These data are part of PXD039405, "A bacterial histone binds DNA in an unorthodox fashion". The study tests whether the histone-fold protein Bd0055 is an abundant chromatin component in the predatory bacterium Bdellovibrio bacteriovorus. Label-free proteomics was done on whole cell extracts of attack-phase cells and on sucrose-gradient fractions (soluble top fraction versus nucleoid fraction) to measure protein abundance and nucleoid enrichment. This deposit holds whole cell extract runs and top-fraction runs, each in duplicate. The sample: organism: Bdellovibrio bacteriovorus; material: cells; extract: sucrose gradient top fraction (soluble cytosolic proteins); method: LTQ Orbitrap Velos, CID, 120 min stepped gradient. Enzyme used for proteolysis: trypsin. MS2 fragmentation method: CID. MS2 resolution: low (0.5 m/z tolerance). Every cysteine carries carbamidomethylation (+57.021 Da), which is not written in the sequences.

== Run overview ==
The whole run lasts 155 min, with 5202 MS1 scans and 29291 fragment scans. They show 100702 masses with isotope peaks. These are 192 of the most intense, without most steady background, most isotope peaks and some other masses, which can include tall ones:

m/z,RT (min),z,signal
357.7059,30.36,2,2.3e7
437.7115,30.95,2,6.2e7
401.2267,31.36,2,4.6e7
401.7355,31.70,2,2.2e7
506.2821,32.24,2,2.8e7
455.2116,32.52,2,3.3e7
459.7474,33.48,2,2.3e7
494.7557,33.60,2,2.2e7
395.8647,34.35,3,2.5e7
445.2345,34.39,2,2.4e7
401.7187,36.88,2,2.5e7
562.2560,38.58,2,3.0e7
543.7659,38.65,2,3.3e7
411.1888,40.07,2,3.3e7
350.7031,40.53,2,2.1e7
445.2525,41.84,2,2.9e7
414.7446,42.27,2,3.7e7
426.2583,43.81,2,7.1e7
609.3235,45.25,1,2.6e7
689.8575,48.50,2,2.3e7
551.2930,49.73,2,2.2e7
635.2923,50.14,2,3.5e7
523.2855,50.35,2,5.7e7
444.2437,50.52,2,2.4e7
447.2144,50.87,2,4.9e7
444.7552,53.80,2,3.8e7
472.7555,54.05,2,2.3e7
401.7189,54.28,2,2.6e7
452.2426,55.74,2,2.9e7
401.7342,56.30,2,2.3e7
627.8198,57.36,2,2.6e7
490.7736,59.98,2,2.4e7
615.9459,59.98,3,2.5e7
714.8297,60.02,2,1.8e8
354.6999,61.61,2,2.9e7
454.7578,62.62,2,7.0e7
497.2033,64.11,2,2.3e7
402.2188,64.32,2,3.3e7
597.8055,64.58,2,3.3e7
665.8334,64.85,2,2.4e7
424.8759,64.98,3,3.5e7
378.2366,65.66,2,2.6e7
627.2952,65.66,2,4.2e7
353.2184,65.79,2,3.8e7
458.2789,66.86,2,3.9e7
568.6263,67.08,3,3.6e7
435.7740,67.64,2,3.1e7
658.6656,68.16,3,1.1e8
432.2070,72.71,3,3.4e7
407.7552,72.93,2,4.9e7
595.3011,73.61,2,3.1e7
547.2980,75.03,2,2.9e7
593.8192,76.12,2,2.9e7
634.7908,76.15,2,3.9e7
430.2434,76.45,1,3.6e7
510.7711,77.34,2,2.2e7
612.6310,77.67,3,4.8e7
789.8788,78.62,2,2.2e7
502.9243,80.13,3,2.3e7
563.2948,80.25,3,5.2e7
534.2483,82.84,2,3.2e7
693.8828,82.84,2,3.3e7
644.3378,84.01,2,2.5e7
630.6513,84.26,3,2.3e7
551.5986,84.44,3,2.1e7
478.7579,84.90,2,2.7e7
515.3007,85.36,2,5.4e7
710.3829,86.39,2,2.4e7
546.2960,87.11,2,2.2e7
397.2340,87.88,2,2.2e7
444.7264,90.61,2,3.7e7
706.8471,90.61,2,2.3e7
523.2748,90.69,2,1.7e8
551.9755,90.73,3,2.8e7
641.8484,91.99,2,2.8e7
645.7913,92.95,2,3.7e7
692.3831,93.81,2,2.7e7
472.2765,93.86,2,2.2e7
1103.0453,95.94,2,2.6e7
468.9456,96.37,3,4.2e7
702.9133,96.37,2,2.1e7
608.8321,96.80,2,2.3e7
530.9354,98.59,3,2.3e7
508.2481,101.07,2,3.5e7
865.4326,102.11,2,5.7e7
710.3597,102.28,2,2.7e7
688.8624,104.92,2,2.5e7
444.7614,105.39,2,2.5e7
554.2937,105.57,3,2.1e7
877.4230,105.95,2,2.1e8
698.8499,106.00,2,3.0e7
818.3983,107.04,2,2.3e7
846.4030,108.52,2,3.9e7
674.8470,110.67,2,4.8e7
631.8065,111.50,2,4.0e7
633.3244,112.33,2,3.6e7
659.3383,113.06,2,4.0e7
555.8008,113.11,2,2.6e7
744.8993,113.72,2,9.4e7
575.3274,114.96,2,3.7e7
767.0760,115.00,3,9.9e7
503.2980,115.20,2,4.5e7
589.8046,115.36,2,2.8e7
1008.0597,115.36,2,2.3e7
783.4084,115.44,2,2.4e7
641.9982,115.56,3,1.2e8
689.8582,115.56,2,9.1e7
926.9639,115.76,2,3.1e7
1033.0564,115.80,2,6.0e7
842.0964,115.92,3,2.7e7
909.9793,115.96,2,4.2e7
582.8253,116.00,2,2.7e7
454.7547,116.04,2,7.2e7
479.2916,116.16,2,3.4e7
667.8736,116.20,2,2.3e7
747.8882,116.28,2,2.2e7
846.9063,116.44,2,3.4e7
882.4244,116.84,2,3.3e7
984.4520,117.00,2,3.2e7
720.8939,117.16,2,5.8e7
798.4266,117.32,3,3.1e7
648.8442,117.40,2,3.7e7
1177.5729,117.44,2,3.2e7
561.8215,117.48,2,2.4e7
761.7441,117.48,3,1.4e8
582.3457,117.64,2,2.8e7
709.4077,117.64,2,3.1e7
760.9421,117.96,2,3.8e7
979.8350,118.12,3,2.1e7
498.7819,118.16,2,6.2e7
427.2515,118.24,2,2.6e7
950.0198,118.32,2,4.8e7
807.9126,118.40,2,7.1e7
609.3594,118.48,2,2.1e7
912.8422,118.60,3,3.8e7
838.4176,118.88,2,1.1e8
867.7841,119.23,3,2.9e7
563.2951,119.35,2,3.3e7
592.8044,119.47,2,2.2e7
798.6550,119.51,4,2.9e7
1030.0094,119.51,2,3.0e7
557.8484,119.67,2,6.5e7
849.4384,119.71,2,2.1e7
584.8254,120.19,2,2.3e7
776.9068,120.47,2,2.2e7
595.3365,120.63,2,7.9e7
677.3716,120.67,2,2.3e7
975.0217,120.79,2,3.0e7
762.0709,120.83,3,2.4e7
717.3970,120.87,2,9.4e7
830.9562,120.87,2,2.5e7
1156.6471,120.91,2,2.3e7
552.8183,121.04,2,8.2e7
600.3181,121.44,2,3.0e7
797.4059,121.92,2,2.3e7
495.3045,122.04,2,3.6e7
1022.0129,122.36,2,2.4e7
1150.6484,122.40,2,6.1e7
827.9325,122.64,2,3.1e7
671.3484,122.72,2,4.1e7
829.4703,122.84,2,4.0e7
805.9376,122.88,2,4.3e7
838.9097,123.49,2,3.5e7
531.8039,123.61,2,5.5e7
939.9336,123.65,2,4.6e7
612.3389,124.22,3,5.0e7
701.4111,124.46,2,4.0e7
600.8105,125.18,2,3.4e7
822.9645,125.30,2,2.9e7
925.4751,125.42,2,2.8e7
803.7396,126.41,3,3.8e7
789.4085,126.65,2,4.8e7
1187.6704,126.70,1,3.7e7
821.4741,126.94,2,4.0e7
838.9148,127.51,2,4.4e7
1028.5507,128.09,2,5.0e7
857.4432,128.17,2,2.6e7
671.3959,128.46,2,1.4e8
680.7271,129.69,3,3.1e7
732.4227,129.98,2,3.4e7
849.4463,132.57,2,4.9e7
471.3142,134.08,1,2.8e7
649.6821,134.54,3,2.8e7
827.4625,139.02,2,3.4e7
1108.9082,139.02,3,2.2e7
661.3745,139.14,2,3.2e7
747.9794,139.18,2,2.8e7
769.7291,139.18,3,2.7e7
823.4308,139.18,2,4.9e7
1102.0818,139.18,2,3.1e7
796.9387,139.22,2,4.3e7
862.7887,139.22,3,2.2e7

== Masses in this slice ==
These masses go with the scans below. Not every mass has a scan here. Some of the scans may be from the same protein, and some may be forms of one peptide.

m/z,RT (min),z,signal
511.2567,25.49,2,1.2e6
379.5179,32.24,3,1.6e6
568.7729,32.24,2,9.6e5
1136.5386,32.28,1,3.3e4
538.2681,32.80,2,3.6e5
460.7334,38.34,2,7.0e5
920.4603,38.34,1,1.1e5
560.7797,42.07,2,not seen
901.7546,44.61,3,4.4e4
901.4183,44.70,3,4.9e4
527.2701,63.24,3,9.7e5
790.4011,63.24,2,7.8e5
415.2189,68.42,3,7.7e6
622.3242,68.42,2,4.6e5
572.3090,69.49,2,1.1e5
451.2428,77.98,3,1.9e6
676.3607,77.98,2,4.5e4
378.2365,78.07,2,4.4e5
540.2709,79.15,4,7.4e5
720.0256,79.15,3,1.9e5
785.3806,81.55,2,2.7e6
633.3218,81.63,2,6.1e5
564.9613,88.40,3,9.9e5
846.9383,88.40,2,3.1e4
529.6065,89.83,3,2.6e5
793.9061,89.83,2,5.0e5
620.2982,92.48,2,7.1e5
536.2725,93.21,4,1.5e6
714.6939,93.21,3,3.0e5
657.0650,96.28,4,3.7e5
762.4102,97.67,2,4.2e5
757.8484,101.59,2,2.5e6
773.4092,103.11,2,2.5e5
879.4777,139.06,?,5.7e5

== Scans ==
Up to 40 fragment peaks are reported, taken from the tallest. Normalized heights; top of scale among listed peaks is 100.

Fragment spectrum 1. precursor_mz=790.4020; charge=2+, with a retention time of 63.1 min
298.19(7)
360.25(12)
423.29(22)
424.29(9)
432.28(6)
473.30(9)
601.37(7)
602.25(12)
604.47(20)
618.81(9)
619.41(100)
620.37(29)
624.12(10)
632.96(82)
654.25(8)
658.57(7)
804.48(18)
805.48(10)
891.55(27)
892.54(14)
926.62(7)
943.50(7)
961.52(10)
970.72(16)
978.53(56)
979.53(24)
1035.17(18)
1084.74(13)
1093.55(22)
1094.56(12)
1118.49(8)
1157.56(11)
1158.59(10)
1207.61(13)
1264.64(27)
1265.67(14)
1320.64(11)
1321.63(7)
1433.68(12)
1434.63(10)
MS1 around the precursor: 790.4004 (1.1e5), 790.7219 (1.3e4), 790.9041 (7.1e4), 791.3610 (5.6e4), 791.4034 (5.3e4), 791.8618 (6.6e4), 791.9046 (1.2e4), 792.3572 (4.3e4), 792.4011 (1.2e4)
Interpreted peaks: y3+ = 423.29, y5+ = 619.41, y7+ = 804.48, y8+ = 891.55, y9+ = 978.53, y10+ = 1093.55, y11+ = 1207.61, y11++ = 604.47, y12+ = 1264.64, y12++ = 632.96, b6+ = 602.25, b12+ = 1157.56, b13+ = 1320.64, b14+ = 1433.68, y5-H2O+ = 601.37, b3-H2O+ = 298.19, b10-H2O+ = 943.50, b10+ or y9-NH3+ = 961.52, y5+ M+1 = 620.37, y7+ M+1 = 805.48, y8+ M+1 = 892.54, y9+ M+1 = 979.53, y10+ M+1 = 1094.56, b12+ M+1 = 1158.59, y12+ M+1 = 1265.67, b13+ M+1 = 1321.63, b14+ M+1 = 1434.63
Proposed peptide: DSLGNDSSGKPVYLK
Confidence in the match: 99%

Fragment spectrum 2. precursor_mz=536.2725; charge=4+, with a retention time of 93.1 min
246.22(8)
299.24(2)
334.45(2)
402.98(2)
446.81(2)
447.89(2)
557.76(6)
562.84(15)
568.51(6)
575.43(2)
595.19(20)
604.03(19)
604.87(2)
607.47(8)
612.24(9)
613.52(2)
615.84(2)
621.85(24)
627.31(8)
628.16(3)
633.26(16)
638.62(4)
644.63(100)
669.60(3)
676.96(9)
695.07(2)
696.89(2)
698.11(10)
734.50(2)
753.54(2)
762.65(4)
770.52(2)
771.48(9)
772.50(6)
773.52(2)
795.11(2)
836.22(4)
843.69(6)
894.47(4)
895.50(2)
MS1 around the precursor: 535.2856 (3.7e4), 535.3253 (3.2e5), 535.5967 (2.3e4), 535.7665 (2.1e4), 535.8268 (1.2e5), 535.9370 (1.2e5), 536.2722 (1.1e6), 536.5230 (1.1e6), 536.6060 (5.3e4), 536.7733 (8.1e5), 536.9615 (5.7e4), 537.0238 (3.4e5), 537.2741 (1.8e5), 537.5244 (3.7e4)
Interpreted peaks: y2+ = 246.22, y8+ = 894.47, y8++ = 447.89, y10++ = 568.51, y11++ = 604.03, y12++ = 669.60, y12+++ = 446.81, y13++ = 698.11, y14++ = 762.65, y15++ = 836.22, y15+++ = 557.76, y16+++ = 612.24, y17+++ = 644.63, y18+++ = 676.96, b17+++ = 633.26, b17-H2O+++ or b17-NH3+++ = 627.31, y8+ M+1 = 895.50
Proposed peptide: NPPYFEGMALKPEAVHDVK
Confidence in the match: 99%

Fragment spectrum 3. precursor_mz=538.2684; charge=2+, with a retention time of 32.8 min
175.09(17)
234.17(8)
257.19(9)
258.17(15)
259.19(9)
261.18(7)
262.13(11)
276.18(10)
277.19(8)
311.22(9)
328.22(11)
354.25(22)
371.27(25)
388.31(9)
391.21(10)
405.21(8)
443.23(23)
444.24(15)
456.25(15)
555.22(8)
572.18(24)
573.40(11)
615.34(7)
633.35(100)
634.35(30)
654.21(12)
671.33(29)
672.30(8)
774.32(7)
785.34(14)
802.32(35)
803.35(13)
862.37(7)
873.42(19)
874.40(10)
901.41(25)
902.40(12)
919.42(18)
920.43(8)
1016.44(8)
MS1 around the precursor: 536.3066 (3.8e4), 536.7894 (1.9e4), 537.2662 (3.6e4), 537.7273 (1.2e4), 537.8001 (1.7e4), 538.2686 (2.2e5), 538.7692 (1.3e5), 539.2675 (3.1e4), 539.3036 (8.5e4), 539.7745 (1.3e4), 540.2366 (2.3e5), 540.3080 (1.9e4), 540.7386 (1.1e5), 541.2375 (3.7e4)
Interpreted peaks: y1+ = 175.09, y3+ = 405.21, y5+ = 633.35, y7+ = 862.37, y8+ = 919.42, b3+ = 328.22, b4+ = 443.23, b5+ = 572.18, b6+ = 671.33, b7+ = 802.32, b8+ = 901.41, y2-NH3+ = 257.19, y5-H2O+ = 615.34, b3-NH3+ = 311.22, b5-NH3+ = 555.22, b6-NH3+ = 654.21, b7-NH3+ = 785.34, a7+ = 774.32, a8+ = 873.42, y5+ M+1 = 634.35, b6+ M+1 = 672.30, b7+ M+1 = 803.35, y8+ M+1 = 920.43
Proposed peptide: RGNDEVMVR
Confidence in the match: 99%

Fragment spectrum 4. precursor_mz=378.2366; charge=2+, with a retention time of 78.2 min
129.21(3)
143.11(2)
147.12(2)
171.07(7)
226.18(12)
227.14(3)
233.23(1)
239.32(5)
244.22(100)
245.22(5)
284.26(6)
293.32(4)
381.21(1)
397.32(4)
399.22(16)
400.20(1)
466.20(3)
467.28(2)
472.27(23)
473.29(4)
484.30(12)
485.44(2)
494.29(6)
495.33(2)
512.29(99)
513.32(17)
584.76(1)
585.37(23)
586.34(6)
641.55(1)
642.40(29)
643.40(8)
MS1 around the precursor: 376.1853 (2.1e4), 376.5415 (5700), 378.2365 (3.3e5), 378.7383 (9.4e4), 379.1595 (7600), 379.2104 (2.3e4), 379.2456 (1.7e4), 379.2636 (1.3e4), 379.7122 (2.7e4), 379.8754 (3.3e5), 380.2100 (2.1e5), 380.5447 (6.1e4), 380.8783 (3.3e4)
Interpreted peaks: y1+ = 147.12, y2+ = 244.22, y4+ = 472.27, y5+ = 585.37, y5++ = 293.32, y6+ = 642.40, b2+ = 171.07, b3+ = 284.26, b4+ = 397.32, b5+ = 512.29, y1-H2O+ = 129.21, y2-H2O+ = 226.18, b5-H2O+ = 494.29, a2+ = 143.11, a5+ = 484.30, y4+ M+1 = 473.29, b5+ M+1 = 513.32, y5+ M+1 = 586.34, y6+ M+1 = 643.40
Proposed peptide: LGLLDPK
Confidence in the match: 99%

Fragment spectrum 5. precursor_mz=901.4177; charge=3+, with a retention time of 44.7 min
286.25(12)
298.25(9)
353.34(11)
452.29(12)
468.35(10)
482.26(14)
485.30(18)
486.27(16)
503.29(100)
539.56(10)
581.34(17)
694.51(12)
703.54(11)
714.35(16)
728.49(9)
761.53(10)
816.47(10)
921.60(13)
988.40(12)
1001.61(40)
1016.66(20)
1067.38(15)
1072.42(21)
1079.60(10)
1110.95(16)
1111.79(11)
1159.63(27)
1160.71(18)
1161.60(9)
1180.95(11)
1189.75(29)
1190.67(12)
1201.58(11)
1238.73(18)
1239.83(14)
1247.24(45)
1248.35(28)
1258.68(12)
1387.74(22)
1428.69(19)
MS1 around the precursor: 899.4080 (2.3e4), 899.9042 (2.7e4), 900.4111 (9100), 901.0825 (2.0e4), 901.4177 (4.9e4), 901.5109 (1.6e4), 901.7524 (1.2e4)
Interpreted peaks: y7+ = 816.47, y9+ = 1001.61, y11+ = 1159.63, y12+ = 1258.68, y13+ = 1387.74, y13++ = 694.51, y19++ = 988.40, y20++ = 1016.66, y21++ = 1067.38, y24++ = 1189.75, y25++ = 1247.24, b5+ = 482.26, b13+ = 1201.58, y11+ M+1 = 1160.71
Proposed peptide: AHDGTSTGTTNSAIEVSAGQNHTTSTR as its M+1 isotope
Confidence in the match: 75%
Close rivals: AHDGTSTGTTN(deam)SAIEVSAGQNHTTSTR, probability 25%
Either deamidation, or the instrument picked a heavier isotope.

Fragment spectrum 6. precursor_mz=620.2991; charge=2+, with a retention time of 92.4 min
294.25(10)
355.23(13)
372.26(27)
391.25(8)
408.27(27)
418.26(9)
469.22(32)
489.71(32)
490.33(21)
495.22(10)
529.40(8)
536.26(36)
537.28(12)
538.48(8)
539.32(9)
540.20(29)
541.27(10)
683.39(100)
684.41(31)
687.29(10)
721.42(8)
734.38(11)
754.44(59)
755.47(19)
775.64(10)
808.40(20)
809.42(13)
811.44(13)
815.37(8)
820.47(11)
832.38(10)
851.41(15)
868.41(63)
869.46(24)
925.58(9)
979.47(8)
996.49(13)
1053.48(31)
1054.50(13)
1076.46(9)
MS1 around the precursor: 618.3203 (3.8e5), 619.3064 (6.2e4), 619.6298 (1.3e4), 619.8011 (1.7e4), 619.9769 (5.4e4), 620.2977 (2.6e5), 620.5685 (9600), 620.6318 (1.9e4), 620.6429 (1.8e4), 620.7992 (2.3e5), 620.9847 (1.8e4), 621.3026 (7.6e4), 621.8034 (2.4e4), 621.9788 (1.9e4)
Interpreted peaks: y2+ = 294.25, y3+ = 408.27, y4+ = 536.26, y5+ = 683.39, y6+ = 754.44, y7+ = 868.41, y8+ = 996.49, y9+ = 1053.48, b3+ = 372.26, b7+ = 832.38, y3-NH3+ = 391.25, y7-NH3+ = 851.41, y8-NH3+ = 979.47, b3-NH3+ = 355.23, b4-NH3+ = 469.22, b5-H2O+ = 539.32, b5-NH3+ = 540.20, b6-NH3+ = 687.29, b7-NH3+ = 815.37, b9-NH3+ = 1076.46, y4+ M+1 = 537.28, b5-NH3+ M+1 = 541.27, y5+ M+1 = 684.41, y6+ M+1 = 755.47, y7+ M+1 = 869.46, y9+ M+1 = 1054.50
Proposed peptide: WGQNAFQNFK
Confidence in the match: 99%

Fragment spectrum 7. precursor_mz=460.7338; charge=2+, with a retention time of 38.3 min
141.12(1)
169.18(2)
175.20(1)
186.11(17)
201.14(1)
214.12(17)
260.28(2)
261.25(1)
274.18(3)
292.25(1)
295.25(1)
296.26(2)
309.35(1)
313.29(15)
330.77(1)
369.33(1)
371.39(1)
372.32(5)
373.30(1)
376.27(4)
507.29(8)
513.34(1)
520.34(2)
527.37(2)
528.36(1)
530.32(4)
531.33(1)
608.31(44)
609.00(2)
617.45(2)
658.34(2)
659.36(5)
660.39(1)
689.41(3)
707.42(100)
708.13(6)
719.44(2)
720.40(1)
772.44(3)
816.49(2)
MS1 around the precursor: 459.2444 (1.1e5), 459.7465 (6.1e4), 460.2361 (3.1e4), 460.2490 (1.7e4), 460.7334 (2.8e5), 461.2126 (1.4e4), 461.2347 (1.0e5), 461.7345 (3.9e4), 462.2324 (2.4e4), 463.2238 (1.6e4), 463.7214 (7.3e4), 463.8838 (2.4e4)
Interpreted peaks: y1+ = 175.20, y3+ = 376.27, y4+ = 507.29, y5+ = 608.31, y6+ = 707.42, b2+ = 214.12, b3+ = 313.29, b6+ = 659.36, y6-H2O+ = 689.41, a2+ = 186.11, b6+ M+1 = 660.39
Proposed peptide: NVVTMNSR
Confidence in the match: 99%

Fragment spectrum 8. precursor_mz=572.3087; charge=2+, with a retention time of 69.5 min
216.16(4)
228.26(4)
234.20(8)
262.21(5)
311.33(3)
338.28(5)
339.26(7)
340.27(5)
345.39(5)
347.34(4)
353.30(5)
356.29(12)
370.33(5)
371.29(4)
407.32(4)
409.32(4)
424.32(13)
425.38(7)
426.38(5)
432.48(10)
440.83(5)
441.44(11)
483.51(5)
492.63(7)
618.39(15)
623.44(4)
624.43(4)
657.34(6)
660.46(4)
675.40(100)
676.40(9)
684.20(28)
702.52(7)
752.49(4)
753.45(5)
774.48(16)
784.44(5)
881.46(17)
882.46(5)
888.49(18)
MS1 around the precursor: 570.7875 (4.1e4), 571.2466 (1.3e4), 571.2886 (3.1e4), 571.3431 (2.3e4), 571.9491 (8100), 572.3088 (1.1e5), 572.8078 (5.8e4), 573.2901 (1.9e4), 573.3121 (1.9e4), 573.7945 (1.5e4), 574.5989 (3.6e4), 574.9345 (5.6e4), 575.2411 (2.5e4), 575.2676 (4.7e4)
Interpreted peaks: y3+ = 345.39, y6+ = 618.39, y7+ = 675.40, y7++ = 338.28, y8+ = 774.48, y9+ = 888.49, b4+ = 370.33, y7-H2O+ = 657.34, b4-NH3+ = 353.30, a3+ = 228.26, a5+ = 441.44, y7+ M+1 = 676.40
Proposed peptide: AAINVGGTDGIR
Confidence in the match: 99%

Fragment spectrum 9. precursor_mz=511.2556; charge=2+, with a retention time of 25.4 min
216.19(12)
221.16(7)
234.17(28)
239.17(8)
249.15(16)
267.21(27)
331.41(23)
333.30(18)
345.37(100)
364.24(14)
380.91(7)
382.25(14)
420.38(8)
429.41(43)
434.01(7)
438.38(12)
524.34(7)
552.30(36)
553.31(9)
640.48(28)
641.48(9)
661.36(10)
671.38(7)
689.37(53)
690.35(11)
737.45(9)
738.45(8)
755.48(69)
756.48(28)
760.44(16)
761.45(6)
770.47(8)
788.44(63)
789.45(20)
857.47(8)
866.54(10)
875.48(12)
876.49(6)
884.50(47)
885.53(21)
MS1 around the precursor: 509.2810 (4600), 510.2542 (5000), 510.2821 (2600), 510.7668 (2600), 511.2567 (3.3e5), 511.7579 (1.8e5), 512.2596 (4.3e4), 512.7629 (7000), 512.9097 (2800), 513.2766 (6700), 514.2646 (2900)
Interpreted peaks: y2+ = 234.17, y3+ = 333.30, y6+ = 640.48, y7+ = 755.48, y8+ = 884.50, b2+ = 267.21, b3+ = 382.25, b5+ = 552.30, b6+ = 689.37, b6++ = 345.37, b7+ = 788.44, b8+ = 875.48, b8++ = 438.38, y2-H2O+ = 216.19, y7-H2O+ = 737.45, y8-H2O+ = 866.54, y8-H2O++ = 434.01, b2-H2O+ = 249.15, b3-H2O+ = 364.24, b6-H2O+ = 671.38, b7-H2O+ = 770.47, b8-H2O+ = 857.47, a2+ = 239.17, a5+ = 524.34, a6+ = 661.36, a7+ = 760.44, b5+ M+1 = 553.31, y6+ M+1 = 641.48, b6+ M+1 = 690.35, y7+ M+1 = 756.48, b7+ M+1 = 789.45, b8+ M+1 = 876.49, y8+ M+1 = 885.53
Proposed peptide: HEDGLHVSK
Confidence in the match: 99%

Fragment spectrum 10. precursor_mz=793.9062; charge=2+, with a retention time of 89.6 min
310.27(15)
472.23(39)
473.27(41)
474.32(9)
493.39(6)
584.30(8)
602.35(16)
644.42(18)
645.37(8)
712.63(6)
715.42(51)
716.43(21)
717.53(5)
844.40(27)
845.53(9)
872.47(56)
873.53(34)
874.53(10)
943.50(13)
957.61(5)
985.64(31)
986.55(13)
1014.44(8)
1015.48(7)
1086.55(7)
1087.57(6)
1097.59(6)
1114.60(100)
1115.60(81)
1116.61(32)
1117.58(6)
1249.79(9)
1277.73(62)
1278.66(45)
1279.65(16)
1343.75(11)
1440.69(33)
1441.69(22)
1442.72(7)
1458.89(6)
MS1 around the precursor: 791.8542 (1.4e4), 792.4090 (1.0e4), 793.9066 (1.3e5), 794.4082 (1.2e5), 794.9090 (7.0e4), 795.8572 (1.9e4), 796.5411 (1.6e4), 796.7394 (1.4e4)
Interpreted peaks: y2+ = 310.27, y3+ = 473.27, y4+ = 602.35, y5+ = 715.42, y6+ = 844.40, y7+ = 943.50, y8+ = 1014.44, y9+ = 1115.60, y11+ = 1343.75, b4+ = 472.23, b6+ = 644.42, b8+ = 872.47, b9+ = 985.64, b9++ = 493.39, b10+ = 1114.60, b11+ = 1277.73, b12+ = 1440.69, y4-H2O+ = 584.30, a9+ = 957.61, a10+ = 1086.55, y3+ M+1 = 474.32, b6+ M+1 = 645.37, y5+ M+1 = 716.43, y6+ M+1 = 845.53, b8+ M+1 = 873.53, b9+ M+1 = 986.55, y9+ M+1 = 1116.61, b11+ M+1 = 1278.66, b12+ M+1 = 1441.69
Proposed peptide: SRIDTAVELEYYK
Confidence in the match: 99%

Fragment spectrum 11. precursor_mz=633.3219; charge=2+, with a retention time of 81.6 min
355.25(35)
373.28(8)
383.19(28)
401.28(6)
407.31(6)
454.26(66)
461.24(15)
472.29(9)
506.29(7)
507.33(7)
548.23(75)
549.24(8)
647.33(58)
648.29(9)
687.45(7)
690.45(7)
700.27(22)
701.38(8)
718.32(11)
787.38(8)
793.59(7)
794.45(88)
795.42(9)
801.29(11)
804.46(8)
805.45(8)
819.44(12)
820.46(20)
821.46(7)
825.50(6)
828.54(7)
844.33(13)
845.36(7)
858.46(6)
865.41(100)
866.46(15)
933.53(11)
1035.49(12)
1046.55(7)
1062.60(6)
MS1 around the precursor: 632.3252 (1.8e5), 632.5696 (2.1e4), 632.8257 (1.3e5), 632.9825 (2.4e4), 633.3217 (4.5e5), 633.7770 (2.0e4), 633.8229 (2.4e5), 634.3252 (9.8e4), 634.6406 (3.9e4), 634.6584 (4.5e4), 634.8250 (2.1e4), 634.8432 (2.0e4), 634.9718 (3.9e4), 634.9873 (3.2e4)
Interpreted peaks: y4+ = 461.24, y5+ = 548.23, y6+ = 647.33, y7+ = 794.45, y8+ = 865.41, y10+ = 1035.49, b4+ = 401.28, b5+ = 472.29, b7+ = 718.32, b8+ = 805.45, b4-H2O+ = 383.19, b5-H2O+ = 454.26, b7-H2O+ = 700.27, b8-H2O+ = 787.38, b9-H2O+ = 858.46, a7+ = 690.45, y5+ M+1 = 549.24, y6+ M+1 = 648.29, b7-H2O+ M+1 = 701.38, y7+ M+1 = 795.42, y8+ M+1 = 866.46
Proposed peptide: ETGIAFVSAENK
Confidence in the match: 99%

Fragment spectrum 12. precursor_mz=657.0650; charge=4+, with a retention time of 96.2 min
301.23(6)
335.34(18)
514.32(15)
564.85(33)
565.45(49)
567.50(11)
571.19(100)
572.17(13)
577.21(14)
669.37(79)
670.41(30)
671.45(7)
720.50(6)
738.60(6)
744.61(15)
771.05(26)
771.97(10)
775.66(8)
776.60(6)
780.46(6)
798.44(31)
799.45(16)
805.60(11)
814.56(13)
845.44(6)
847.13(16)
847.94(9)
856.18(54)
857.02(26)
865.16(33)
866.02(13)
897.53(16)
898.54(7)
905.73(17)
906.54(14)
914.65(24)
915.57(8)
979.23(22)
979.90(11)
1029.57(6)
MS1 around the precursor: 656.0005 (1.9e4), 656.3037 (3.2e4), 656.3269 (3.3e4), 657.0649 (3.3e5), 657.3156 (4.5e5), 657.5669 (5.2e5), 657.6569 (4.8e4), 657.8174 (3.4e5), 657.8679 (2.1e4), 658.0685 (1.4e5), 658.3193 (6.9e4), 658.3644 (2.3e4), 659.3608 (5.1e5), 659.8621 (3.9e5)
Interpreted peaks: y7+ = 669.37, y7++ = 335.34, y8+ = 798.44, y9+ = 897.53, y16++ = 856.18, y16+++ = 571.19, b12++ = 771.05, b12+++ = 514.32, b13++ = 814.56, b14++ = 865.16, b14+++ = 577.21, b15++ = 914.65, b16++ = 979.23, y8-H2O+ = 780.46, y16-H2O++ = 847.13, b13-H2O++ = 805.60, y7+ M+1 = 670.41, y9+ M+1 = 898.54
Proposed peptide: HYHFNDTLHLDM(ox)STVEPSLAGPK
Confidence in the match: 90%

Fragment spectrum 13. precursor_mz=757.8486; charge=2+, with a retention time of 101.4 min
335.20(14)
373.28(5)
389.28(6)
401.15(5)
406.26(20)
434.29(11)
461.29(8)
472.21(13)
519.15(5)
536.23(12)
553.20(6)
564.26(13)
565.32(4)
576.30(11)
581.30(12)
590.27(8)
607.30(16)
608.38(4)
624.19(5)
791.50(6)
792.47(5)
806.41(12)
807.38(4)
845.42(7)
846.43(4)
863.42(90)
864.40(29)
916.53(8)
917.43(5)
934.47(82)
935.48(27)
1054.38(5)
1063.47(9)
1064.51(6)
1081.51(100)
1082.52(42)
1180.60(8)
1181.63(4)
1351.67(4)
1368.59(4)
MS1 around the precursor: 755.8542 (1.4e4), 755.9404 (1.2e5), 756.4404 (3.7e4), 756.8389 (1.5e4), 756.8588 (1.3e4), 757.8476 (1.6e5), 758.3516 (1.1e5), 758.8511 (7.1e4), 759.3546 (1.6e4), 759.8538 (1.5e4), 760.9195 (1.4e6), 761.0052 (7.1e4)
Interpreted peaks: y3+ = 461.29, y4+ = 576.30, y6+ = 806.41, y7+ = 863.42, y8+ = 934.47, y9+ = 1081.51, y10+ = 1180.60, b3+ = 335.20, b4+ = 434.29, b5+ = 581.30, b10+ = 1054.38, b12+ = 1368.59, y7-H2O+ = 845.42, y8-H2O+ = 916.53, y9-H2O+ = 1063.47, b5-NH3+ = 564.26, a4+ = 406.26, a5+ = 553.20, b5-NH3+ M+1 = 565.32, y6+ M+1 = 807.38, y7+ M+1 = 864.40, y8+ M+1 = 935.48, y9+ M+1 = 1082.52, y10+ M+1 = 1181.63
Proposed peptide: YGNVFAGTEDWQK
Confidence in the match: 99%

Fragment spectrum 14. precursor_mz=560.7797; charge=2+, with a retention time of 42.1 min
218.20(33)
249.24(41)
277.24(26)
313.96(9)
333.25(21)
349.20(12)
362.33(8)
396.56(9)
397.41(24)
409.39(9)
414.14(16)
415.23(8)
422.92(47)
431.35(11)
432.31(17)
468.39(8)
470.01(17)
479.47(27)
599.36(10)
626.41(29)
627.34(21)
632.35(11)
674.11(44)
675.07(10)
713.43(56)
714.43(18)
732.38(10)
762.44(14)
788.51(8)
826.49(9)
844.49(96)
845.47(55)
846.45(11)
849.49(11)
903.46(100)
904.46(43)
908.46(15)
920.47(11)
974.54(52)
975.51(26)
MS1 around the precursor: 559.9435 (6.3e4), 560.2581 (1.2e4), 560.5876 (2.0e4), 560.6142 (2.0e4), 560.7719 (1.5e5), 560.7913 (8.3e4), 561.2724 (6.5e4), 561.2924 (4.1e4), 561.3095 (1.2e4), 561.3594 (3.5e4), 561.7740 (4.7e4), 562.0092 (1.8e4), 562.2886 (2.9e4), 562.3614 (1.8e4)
Interpreted peaks: y2+ = 218.20, y3+ = 333.25, y4+ = 432.31, y6+ = 626.41, y6++ = 313.96, y7+ = 713.43, y8+ = 844.49, y8++ = 422.92, y9++ = 479.47, b2+ = 277.24, b5+ = 632.35, b7+ = 788.51, b8+ = 903.46, b9+ = 974.54, y8-H2O+ = 826.49, a2+ = 249.24, y7+ M+1 = 714.43, y8+ M+1 = 845.47, b8+ M+1 = 904.46, b9+ M+1 = 975.51
Proposed peptide: YLMSHGVDAK
Confidence in the match: 90%

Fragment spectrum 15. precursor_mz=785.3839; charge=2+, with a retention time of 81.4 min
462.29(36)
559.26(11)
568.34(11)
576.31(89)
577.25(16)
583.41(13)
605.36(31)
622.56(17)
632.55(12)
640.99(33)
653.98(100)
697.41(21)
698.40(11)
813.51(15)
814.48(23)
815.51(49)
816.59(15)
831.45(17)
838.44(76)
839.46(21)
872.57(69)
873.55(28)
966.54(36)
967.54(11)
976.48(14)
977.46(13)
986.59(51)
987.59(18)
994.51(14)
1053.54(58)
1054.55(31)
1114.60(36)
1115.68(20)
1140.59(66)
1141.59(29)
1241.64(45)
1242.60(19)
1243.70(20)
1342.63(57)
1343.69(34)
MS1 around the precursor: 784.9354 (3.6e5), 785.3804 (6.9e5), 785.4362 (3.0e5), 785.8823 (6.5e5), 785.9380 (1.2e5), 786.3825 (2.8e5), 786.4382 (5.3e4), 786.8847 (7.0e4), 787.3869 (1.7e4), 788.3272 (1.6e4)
Interpreted peaks: y3+ = 462.29, y4+ = 576.31, y6+ = 838.44, y7+ = 966.54, y8+ = 1053.54, y9+ = 1140.59, y10+ = 1241.64, y11+ = 1342.63, b8+ = 831.45, b9+ = 994.51, y4-NH3+ = 559.26, b8-H2O+ = 813.51, b8-NH3+ = 814.48, b9-H2O+ = 976.48, y4+ M+1 = 577.25, y6+ M+1 = 839.46, y7+ M+1 = 967.54, y8+ M+1 = 1054.55, y9+ M+1 = 1141.59, y10+ M+1 = 1242.60, y11+ M+1 = 1343.69
Proposed peptide: INTTSSQVYNWEK
Confidence in the match: 99%

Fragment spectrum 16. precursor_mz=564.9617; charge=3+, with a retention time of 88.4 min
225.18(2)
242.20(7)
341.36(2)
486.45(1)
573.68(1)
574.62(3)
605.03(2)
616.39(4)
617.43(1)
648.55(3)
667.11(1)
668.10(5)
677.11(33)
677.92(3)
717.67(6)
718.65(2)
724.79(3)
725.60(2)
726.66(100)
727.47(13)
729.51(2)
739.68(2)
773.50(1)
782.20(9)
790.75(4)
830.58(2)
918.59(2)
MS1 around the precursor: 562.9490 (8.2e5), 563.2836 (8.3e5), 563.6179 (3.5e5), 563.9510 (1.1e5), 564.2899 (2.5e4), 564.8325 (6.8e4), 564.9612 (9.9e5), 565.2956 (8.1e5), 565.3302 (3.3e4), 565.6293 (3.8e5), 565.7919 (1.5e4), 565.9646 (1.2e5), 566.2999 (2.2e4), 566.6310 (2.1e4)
Interpreted peaks: y5+ = 616.39, y6+ = 729.51, y7+ = 830.58, y11++ = 648.55, y12++ = 677.11, y13++ = 726.66, y14++ = 790.75, b2+ = 242.20, y12-H2O++ = 668.10, y13-H2O++ = 717.67, y14-NH3++ = 782.20, b2-NH3+ = 225.18, y5+ M+1 = 617.43
Proposed peptide: LQVGSQSYTIFNAHK
Confidence in the match: 99%

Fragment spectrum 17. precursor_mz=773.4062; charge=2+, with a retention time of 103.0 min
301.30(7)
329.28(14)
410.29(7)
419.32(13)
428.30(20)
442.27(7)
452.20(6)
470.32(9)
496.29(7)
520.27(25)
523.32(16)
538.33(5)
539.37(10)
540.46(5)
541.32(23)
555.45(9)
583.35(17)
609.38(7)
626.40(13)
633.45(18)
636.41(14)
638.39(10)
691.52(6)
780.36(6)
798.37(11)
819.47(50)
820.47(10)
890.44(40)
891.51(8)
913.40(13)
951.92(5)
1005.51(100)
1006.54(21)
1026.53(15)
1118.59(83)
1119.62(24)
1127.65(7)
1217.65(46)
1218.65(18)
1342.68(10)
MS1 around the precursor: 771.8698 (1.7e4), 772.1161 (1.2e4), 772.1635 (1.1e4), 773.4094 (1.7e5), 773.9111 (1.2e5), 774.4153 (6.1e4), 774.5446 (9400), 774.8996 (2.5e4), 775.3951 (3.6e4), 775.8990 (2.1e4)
Interpreted peaks: y5+ = 419.32, y6+ = 520.27, y7+ = 633.45, y9+ = 819.47, y10+ = 890.44, y11+ = 1005.51, y12+ = 1118.59, y13+ = 1217.65, y13++ = 609.38, b4+ = 329.28, b5+ = 428.30, b6+ = 541.32, b9+ = 798.37, b10+ = 913.40, b11+ = 1026.53, b12+ = 1127.65, b15+ = 1342.68, b5-H2O+ = 410.29, b6-H2O+ = 523.32, b7-H2O+ = 638.39, b9-H2O+ = 780.36, a4+ = 301.30, y9+ M+1 = 820.47, y10+ M+1 = 891.51, y11+ M+1 = 1006.54, y12+ M+1 = 1119.62, y13+ M+1 = 1218.65
Proposed peptide: TGAVVLDAADITSGAGK
Confidence in the match: 99%

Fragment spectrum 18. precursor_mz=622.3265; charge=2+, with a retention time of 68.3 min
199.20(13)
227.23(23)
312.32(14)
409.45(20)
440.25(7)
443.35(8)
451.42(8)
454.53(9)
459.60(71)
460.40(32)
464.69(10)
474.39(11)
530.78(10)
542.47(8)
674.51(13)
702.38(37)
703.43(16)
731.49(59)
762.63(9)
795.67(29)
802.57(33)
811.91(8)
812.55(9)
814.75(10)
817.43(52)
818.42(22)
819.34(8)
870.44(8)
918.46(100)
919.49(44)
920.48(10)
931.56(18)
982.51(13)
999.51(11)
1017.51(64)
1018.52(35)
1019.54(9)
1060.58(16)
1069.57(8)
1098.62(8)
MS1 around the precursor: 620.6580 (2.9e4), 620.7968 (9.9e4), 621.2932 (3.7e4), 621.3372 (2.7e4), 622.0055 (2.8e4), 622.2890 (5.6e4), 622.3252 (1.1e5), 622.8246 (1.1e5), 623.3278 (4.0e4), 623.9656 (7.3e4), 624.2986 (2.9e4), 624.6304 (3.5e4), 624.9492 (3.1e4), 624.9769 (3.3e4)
Interpreted peaks: y2+ = 312.32, y5+ = 702.38, y6+ = 817.43, y7+ = 918.46, y7++ = 459.60, y8+ = 1017.51, b2+ = 227.23, b5+ = 542.47, b9+ = 1069.57, y8-H2O+ = 999.51, a2+ = 199.20, y6++ or b4-H2O+ = 409.45, y5+ M+1 = 703.43, y6+ M+1 = 818.42, y7+ M+1 = 919.49, y8+ M+1 = 1018.52
Proposed peptide: ILVTDQDFHR
Confidence in the match: 99%

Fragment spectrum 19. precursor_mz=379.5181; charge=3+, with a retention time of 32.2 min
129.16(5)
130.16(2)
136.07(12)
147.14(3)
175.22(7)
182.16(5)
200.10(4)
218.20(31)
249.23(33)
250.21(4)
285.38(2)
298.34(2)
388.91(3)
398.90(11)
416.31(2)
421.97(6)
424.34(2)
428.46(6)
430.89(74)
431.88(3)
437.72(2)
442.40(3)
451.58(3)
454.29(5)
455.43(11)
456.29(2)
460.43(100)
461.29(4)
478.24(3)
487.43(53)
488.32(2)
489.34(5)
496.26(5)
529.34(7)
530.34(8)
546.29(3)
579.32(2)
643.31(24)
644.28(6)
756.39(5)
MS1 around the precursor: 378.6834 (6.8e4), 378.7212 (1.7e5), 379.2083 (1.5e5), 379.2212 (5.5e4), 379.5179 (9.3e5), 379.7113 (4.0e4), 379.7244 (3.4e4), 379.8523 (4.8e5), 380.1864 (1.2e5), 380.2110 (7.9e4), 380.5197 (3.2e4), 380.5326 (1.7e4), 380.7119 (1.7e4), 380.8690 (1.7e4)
Compared with scan 14, the neutral mass is about 15.99 Da heavier. Shared peaks include that scan's y2+. Shifted by that mass, divided by the ion's charge: that scan's y8++ to 430.89, y9++ to 487.43.
Interpreted peaks: y1+ = 147.14, y2+ = 218.20, y5+ = 489.34, y8++ = 430.89, y9++ = 487.43, b3+ = 424.34, b8++ = 460.43, y2-H2O+ = 200.10, a2+ = 249.23, imm. Y = 136.07
Proposed peptide: YLM(ox)SHGVDAK
Confidence in the match: 99%

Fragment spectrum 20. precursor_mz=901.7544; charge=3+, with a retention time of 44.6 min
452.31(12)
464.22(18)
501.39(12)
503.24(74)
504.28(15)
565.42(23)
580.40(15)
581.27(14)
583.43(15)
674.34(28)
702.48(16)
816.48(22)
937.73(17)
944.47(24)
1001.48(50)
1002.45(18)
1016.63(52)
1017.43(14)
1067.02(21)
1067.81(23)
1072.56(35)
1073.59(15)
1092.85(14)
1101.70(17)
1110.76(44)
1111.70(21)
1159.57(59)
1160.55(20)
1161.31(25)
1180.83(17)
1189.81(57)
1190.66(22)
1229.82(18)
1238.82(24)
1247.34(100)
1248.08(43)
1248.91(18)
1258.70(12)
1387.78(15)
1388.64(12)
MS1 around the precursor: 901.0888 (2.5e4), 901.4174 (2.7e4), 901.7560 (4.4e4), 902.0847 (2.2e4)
Interpreted peaks: y5+ = 565.42, y6+ = 702.48, y7+ = 816.48, y8+ = 944.47, y9+ = 1001.48, y10+ = 1072.56, y11+ = 1159.57, y11++ = 580.40, y12+ = 1258.70, y13+ = 1387.78, y18++ = 937.73, y20++ = 1016.63, y21++ = 1067.02, y22++ = 1110.76, y24++ = 1189.81, y25++ = 1247.34, y22-H2O++ = 1101.70, y24-H2O++ = 1180.83, y4+ or b5-H2O+ = 464.22, y9++ or y14+++ = 501.39, y23++ or b24-H2O++ = 1161.31, y9+ M+1 = 1002.45, y10+ M+1 = 1073.59, y11+ M+1 = 1160.55, y13+ M+1 = 1388.64
Proposed peptide: AHDGTSTGTTNSAIEVSAGQNHTTSTR as its M+2 isotope
Confidence in the match: 98%

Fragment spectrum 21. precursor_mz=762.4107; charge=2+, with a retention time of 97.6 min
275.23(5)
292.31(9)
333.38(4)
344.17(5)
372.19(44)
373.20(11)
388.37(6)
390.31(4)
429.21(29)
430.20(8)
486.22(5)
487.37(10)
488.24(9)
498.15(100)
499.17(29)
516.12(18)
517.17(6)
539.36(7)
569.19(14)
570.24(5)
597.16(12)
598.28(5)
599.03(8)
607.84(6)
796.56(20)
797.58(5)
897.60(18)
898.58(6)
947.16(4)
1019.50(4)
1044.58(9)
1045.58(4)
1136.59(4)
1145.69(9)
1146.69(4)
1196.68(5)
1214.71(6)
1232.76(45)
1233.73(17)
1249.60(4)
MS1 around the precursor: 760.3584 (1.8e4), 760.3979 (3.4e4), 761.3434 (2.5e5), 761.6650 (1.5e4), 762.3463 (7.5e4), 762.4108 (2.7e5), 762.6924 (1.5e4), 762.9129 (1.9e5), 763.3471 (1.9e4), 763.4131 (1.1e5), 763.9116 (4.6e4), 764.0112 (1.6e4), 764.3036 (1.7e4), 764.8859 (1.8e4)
Interpreted peaks: y4+ = 388.37, y5+ = 487.37, y8+ = 796.56, y9+ = 897.60, y10+ = 1044.58, y11+ = 1145.69, y12+ = 1232.76, b2+ = 292.31, b10+ = 1136.59, b11+ = 1249.60, y12-H2O+ = 1214.71, y12-H2O++ = 607.84, b9-H2O+ = 1019.50, y8+ M+1 = 797.58, y9+ M+1 = 898.58, y10+ M+1 = 1045.58, y11+ M+1 = 1146.69, y12+ M+1 = 1233.73
Proposed peptide: YQSTM(ox)TPLVVIAGK
Confidence in the match: 99%

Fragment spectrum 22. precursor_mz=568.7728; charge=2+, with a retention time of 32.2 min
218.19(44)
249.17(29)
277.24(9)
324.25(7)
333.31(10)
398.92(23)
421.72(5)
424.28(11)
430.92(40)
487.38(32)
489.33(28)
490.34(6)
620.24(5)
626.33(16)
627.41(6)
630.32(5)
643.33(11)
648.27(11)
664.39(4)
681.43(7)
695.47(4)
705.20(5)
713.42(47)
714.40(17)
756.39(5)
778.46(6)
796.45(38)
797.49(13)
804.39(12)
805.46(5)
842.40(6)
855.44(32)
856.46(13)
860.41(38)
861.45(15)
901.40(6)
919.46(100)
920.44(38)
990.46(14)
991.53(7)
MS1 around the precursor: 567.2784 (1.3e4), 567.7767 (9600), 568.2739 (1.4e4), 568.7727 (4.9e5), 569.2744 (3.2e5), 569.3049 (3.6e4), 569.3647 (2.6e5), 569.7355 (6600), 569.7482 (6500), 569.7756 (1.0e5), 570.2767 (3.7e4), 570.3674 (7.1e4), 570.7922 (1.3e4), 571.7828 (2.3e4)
The same neutral mass as scan 19, at another charge and at about the same time. The peaks in common include that scan's b3+, y2+, y5+, y8++ and y9++.
Interpreted peaks: y2+ = 218.19, y3+ = 333.31, y5+ = 489.33, y6+ = 626.33, y7+ = 713.42, y8+ = 860.41, y8++ = 430.92, y9++ = 487.38, b2+ = 277.24, b3+ = 424.28, b5+ = 648.27, b6+ = 705.20, b7+ = 804.39, b8+ = 919.46, b9+ = 990.46, y7-H2O+ = 695.47, y8-H2O+ = 842.40, y8-H2O++ = 421.72, b5-H2O+ = 630.32, b8-H2O+ = 901.40, a2+ = 249.17, a5+ = 620.24, y5+ M+1 = 490.34, y6+ M+1 = 627.41, y7+ M+1 = 714.40, b7+ M+1 = 805.46, y8+ M+1 = 861.45, b8+ M+1 = 920.44, b9+ M+1 = 991.53
Proposed peptide: YLM(ox)SHGVDAK
Confidence in the match: 99%

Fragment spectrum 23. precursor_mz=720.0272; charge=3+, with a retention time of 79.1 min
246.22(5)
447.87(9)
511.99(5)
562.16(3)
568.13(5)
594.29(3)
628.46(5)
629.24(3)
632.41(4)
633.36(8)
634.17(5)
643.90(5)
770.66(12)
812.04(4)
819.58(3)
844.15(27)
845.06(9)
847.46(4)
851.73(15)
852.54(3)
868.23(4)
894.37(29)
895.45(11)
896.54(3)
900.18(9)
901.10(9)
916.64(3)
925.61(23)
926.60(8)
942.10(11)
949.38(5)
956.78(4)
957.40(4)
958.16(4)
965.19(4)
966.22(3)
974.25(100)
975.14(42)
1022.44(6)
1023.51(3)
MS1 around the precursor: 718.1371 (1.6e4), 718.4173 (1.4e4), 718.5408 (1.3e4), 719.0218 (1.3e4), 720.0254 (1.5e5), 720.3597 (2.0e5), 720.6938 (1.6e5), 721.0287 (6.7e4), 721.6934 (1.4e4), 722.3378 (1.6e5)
Compared with scan 2, this peptide measures about 16.00 Da heavier. Shared peaks include that scan's y2+, y8+ and y8++. Moved by the same mass, divided by the ion's charge: scan 2's y14++ to 770.66, y15++ to 844.15.
Interpreted peaks: y2+ = 246.22, y8+ = 894.37, y8++ = 447.87, y14++ = 770.66, y15++ = 844.15, y16++ = 925.61, y17++ = 974.25, b17++ = 956.78, y8+ M+1 = 895.45
Proposed peptide: NPPYFEGM(ox)ALKPEAVHDVK
Confidence in the match: 90%

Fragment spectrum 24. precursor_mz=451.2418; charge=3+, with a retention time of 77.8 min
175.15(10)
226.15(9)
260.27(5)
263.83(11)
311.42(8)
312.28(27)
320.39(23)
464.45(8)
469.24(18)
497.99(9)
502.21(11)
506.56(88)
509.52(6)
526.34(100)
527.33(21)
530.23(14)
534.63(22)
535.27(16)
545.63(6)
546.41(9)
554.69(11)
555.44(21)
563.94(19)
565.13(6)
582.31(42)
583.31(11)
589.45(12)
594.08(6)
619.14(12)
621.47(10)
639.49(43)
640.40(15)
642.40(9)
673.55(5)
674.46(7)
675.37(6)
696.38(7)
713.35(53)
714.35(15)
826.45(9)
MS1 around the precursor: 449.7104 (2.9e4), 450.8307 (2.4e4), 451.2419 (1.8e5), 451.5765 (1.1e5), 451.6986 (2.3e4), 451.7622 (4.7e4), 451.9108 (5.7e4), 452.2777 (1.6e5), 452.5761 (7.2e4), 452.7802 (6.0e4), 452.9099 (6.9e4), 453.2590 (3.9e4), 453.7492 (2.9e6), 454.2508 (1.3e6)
Interpreted peaks: y1+ = 175.15, y2+ = 312.28, y4+ = 526.34, y4++ = 263.83, y5+ = 639.49, y5++ = 320.39, y9++ = 563.94, b2+ = 226.15, b4+ = 469.24, b5+ = 582.31, b6+ = 713.35, b7+ = 826.45, b8++ = 464.45, b10++ = 589.45, y5-H2O++ = 311.42, b6-NH3+ = 696.38, y4+ M+1 = 527.33, b5+ M+1 = 583.31, y5+ M+1 = 640.40, b6+ M+1 = 714.35
Proposed peptide: PQQDLMLTIHR
Confidence in the match: 99%

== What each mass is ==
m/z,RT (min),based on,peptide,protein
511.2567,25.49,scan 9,HEDGLHVSK,acnA
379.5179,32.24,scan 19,YLM(ox)SHGVDAK,acnA
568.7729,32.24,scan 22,YLM(ox)SHGVDAK,acnA
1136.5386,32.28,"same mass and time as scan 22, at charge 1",YLM(ox)SHGVDAK,acnA
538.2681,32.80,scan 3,RGNDEVMVR,acnA
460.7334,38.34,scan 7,NVVTMNSR,rnk
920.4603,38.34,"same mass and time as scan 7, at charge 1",NVVTMNSR,rnk
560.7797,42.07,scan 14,YLMSHGVDAK,acnA
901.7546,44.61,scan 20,AHDGTSTGTTNSAIEVSAGQNHTTSTR as its M+2 isotope,yapH
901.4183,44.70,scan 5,AHDGTSTGTTNSAIEVSAGQNHTTSTR as its M+1 isotope (uncertain),yapH
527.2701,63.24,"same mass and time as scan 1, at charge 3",DSLGNDSSGKPVYLK,acnA
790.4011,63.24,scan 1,DSLGNDSSGKPVYLK,acnA
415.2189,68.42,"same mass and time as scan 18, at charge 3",ILVTDQDFHR,rnk
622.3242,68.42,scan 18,ILVTDQDFHR,rnk
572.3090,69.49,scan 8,AAINVGGTDGIR,yapH
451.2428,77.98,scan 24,PQQDLMLTIHR,acnA
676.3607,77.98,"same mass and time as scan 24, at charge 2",PQQDLMLTIHR,acnA
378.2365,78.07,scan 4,LGLLDPK,fumC
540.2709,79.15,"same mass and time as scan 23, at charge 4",NPPYFEGM(ox)ALKPEAVHDVK,acnA
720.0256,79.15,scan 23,NPPYFEGM(ox)ALKPEAVHDVK,acnA
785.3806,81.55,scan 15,INTTSSQVYNWEK,acnA
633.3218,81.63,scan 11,ETGIAFVSAENK,fumC
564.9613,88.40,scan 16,LQVGSQSYTIFNAHK,acnA
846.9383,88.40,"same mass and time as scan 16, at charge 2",LQVGSQSYTIFNAHK,acnA
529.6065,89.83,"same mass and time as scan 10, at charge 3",SRIDTAVELEYYK,acnA
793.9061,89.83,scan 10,SRIDTAVELEYYK,acnA
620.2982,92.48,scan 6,WGQNAFQNFK,acnA
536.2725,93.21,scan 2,NPPYFEGMALKPEAVHDVK,acnA
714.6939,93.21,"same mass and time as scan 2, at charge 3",NPPYFEGMALKPEAVHDVK,acnA
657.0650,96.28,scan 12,HYHFNDTLHLDM(ox)STVEPSLAGPK,acnA
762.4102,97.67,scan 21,YQSTM(ox)TPLVVIAGK,acnA
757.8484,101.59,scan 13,YGNVFAGTEDWQK,acnA
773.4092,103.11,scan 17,TGAVVLDAADITSGAGK,yapH
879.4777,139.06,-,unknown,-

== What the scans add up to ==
- Scans 1, 2, 3, 6, 9, 10, 12, 13, 14, 15, 16, 19, 21, 22, 23 and 24: 13 peptides of Aconitate hydratase (acnA, Q6MIH9). These scans cover residues 15-29, 52-60, 161-170, 357-379, 574-588, 614-639, 645-663, 695-704, 713-721, 760-773, 847-857 and 869-881 of its 894 residues.
- Scans 4 and 11: 2 peptides of Fumarate hydratase class II (fumC, Q6MNE0). These scans cover residues 65-71 and 255-266 of its 466 residues.
- Scans 5, 8, 17 and 20: 3 peptides of Putative YapH protein (yapH, Q6MNV0). These scans cover residues 470-486, 1001-1027 and 1226-1237 of its 1492 residues.
- Scans 7 and 18: 2 peptides of Regulator of nucleoside diphosphate kinase (rnk, Q6MQZ8). These scans cover residues 11-20 and 54-61 of its 138 residues.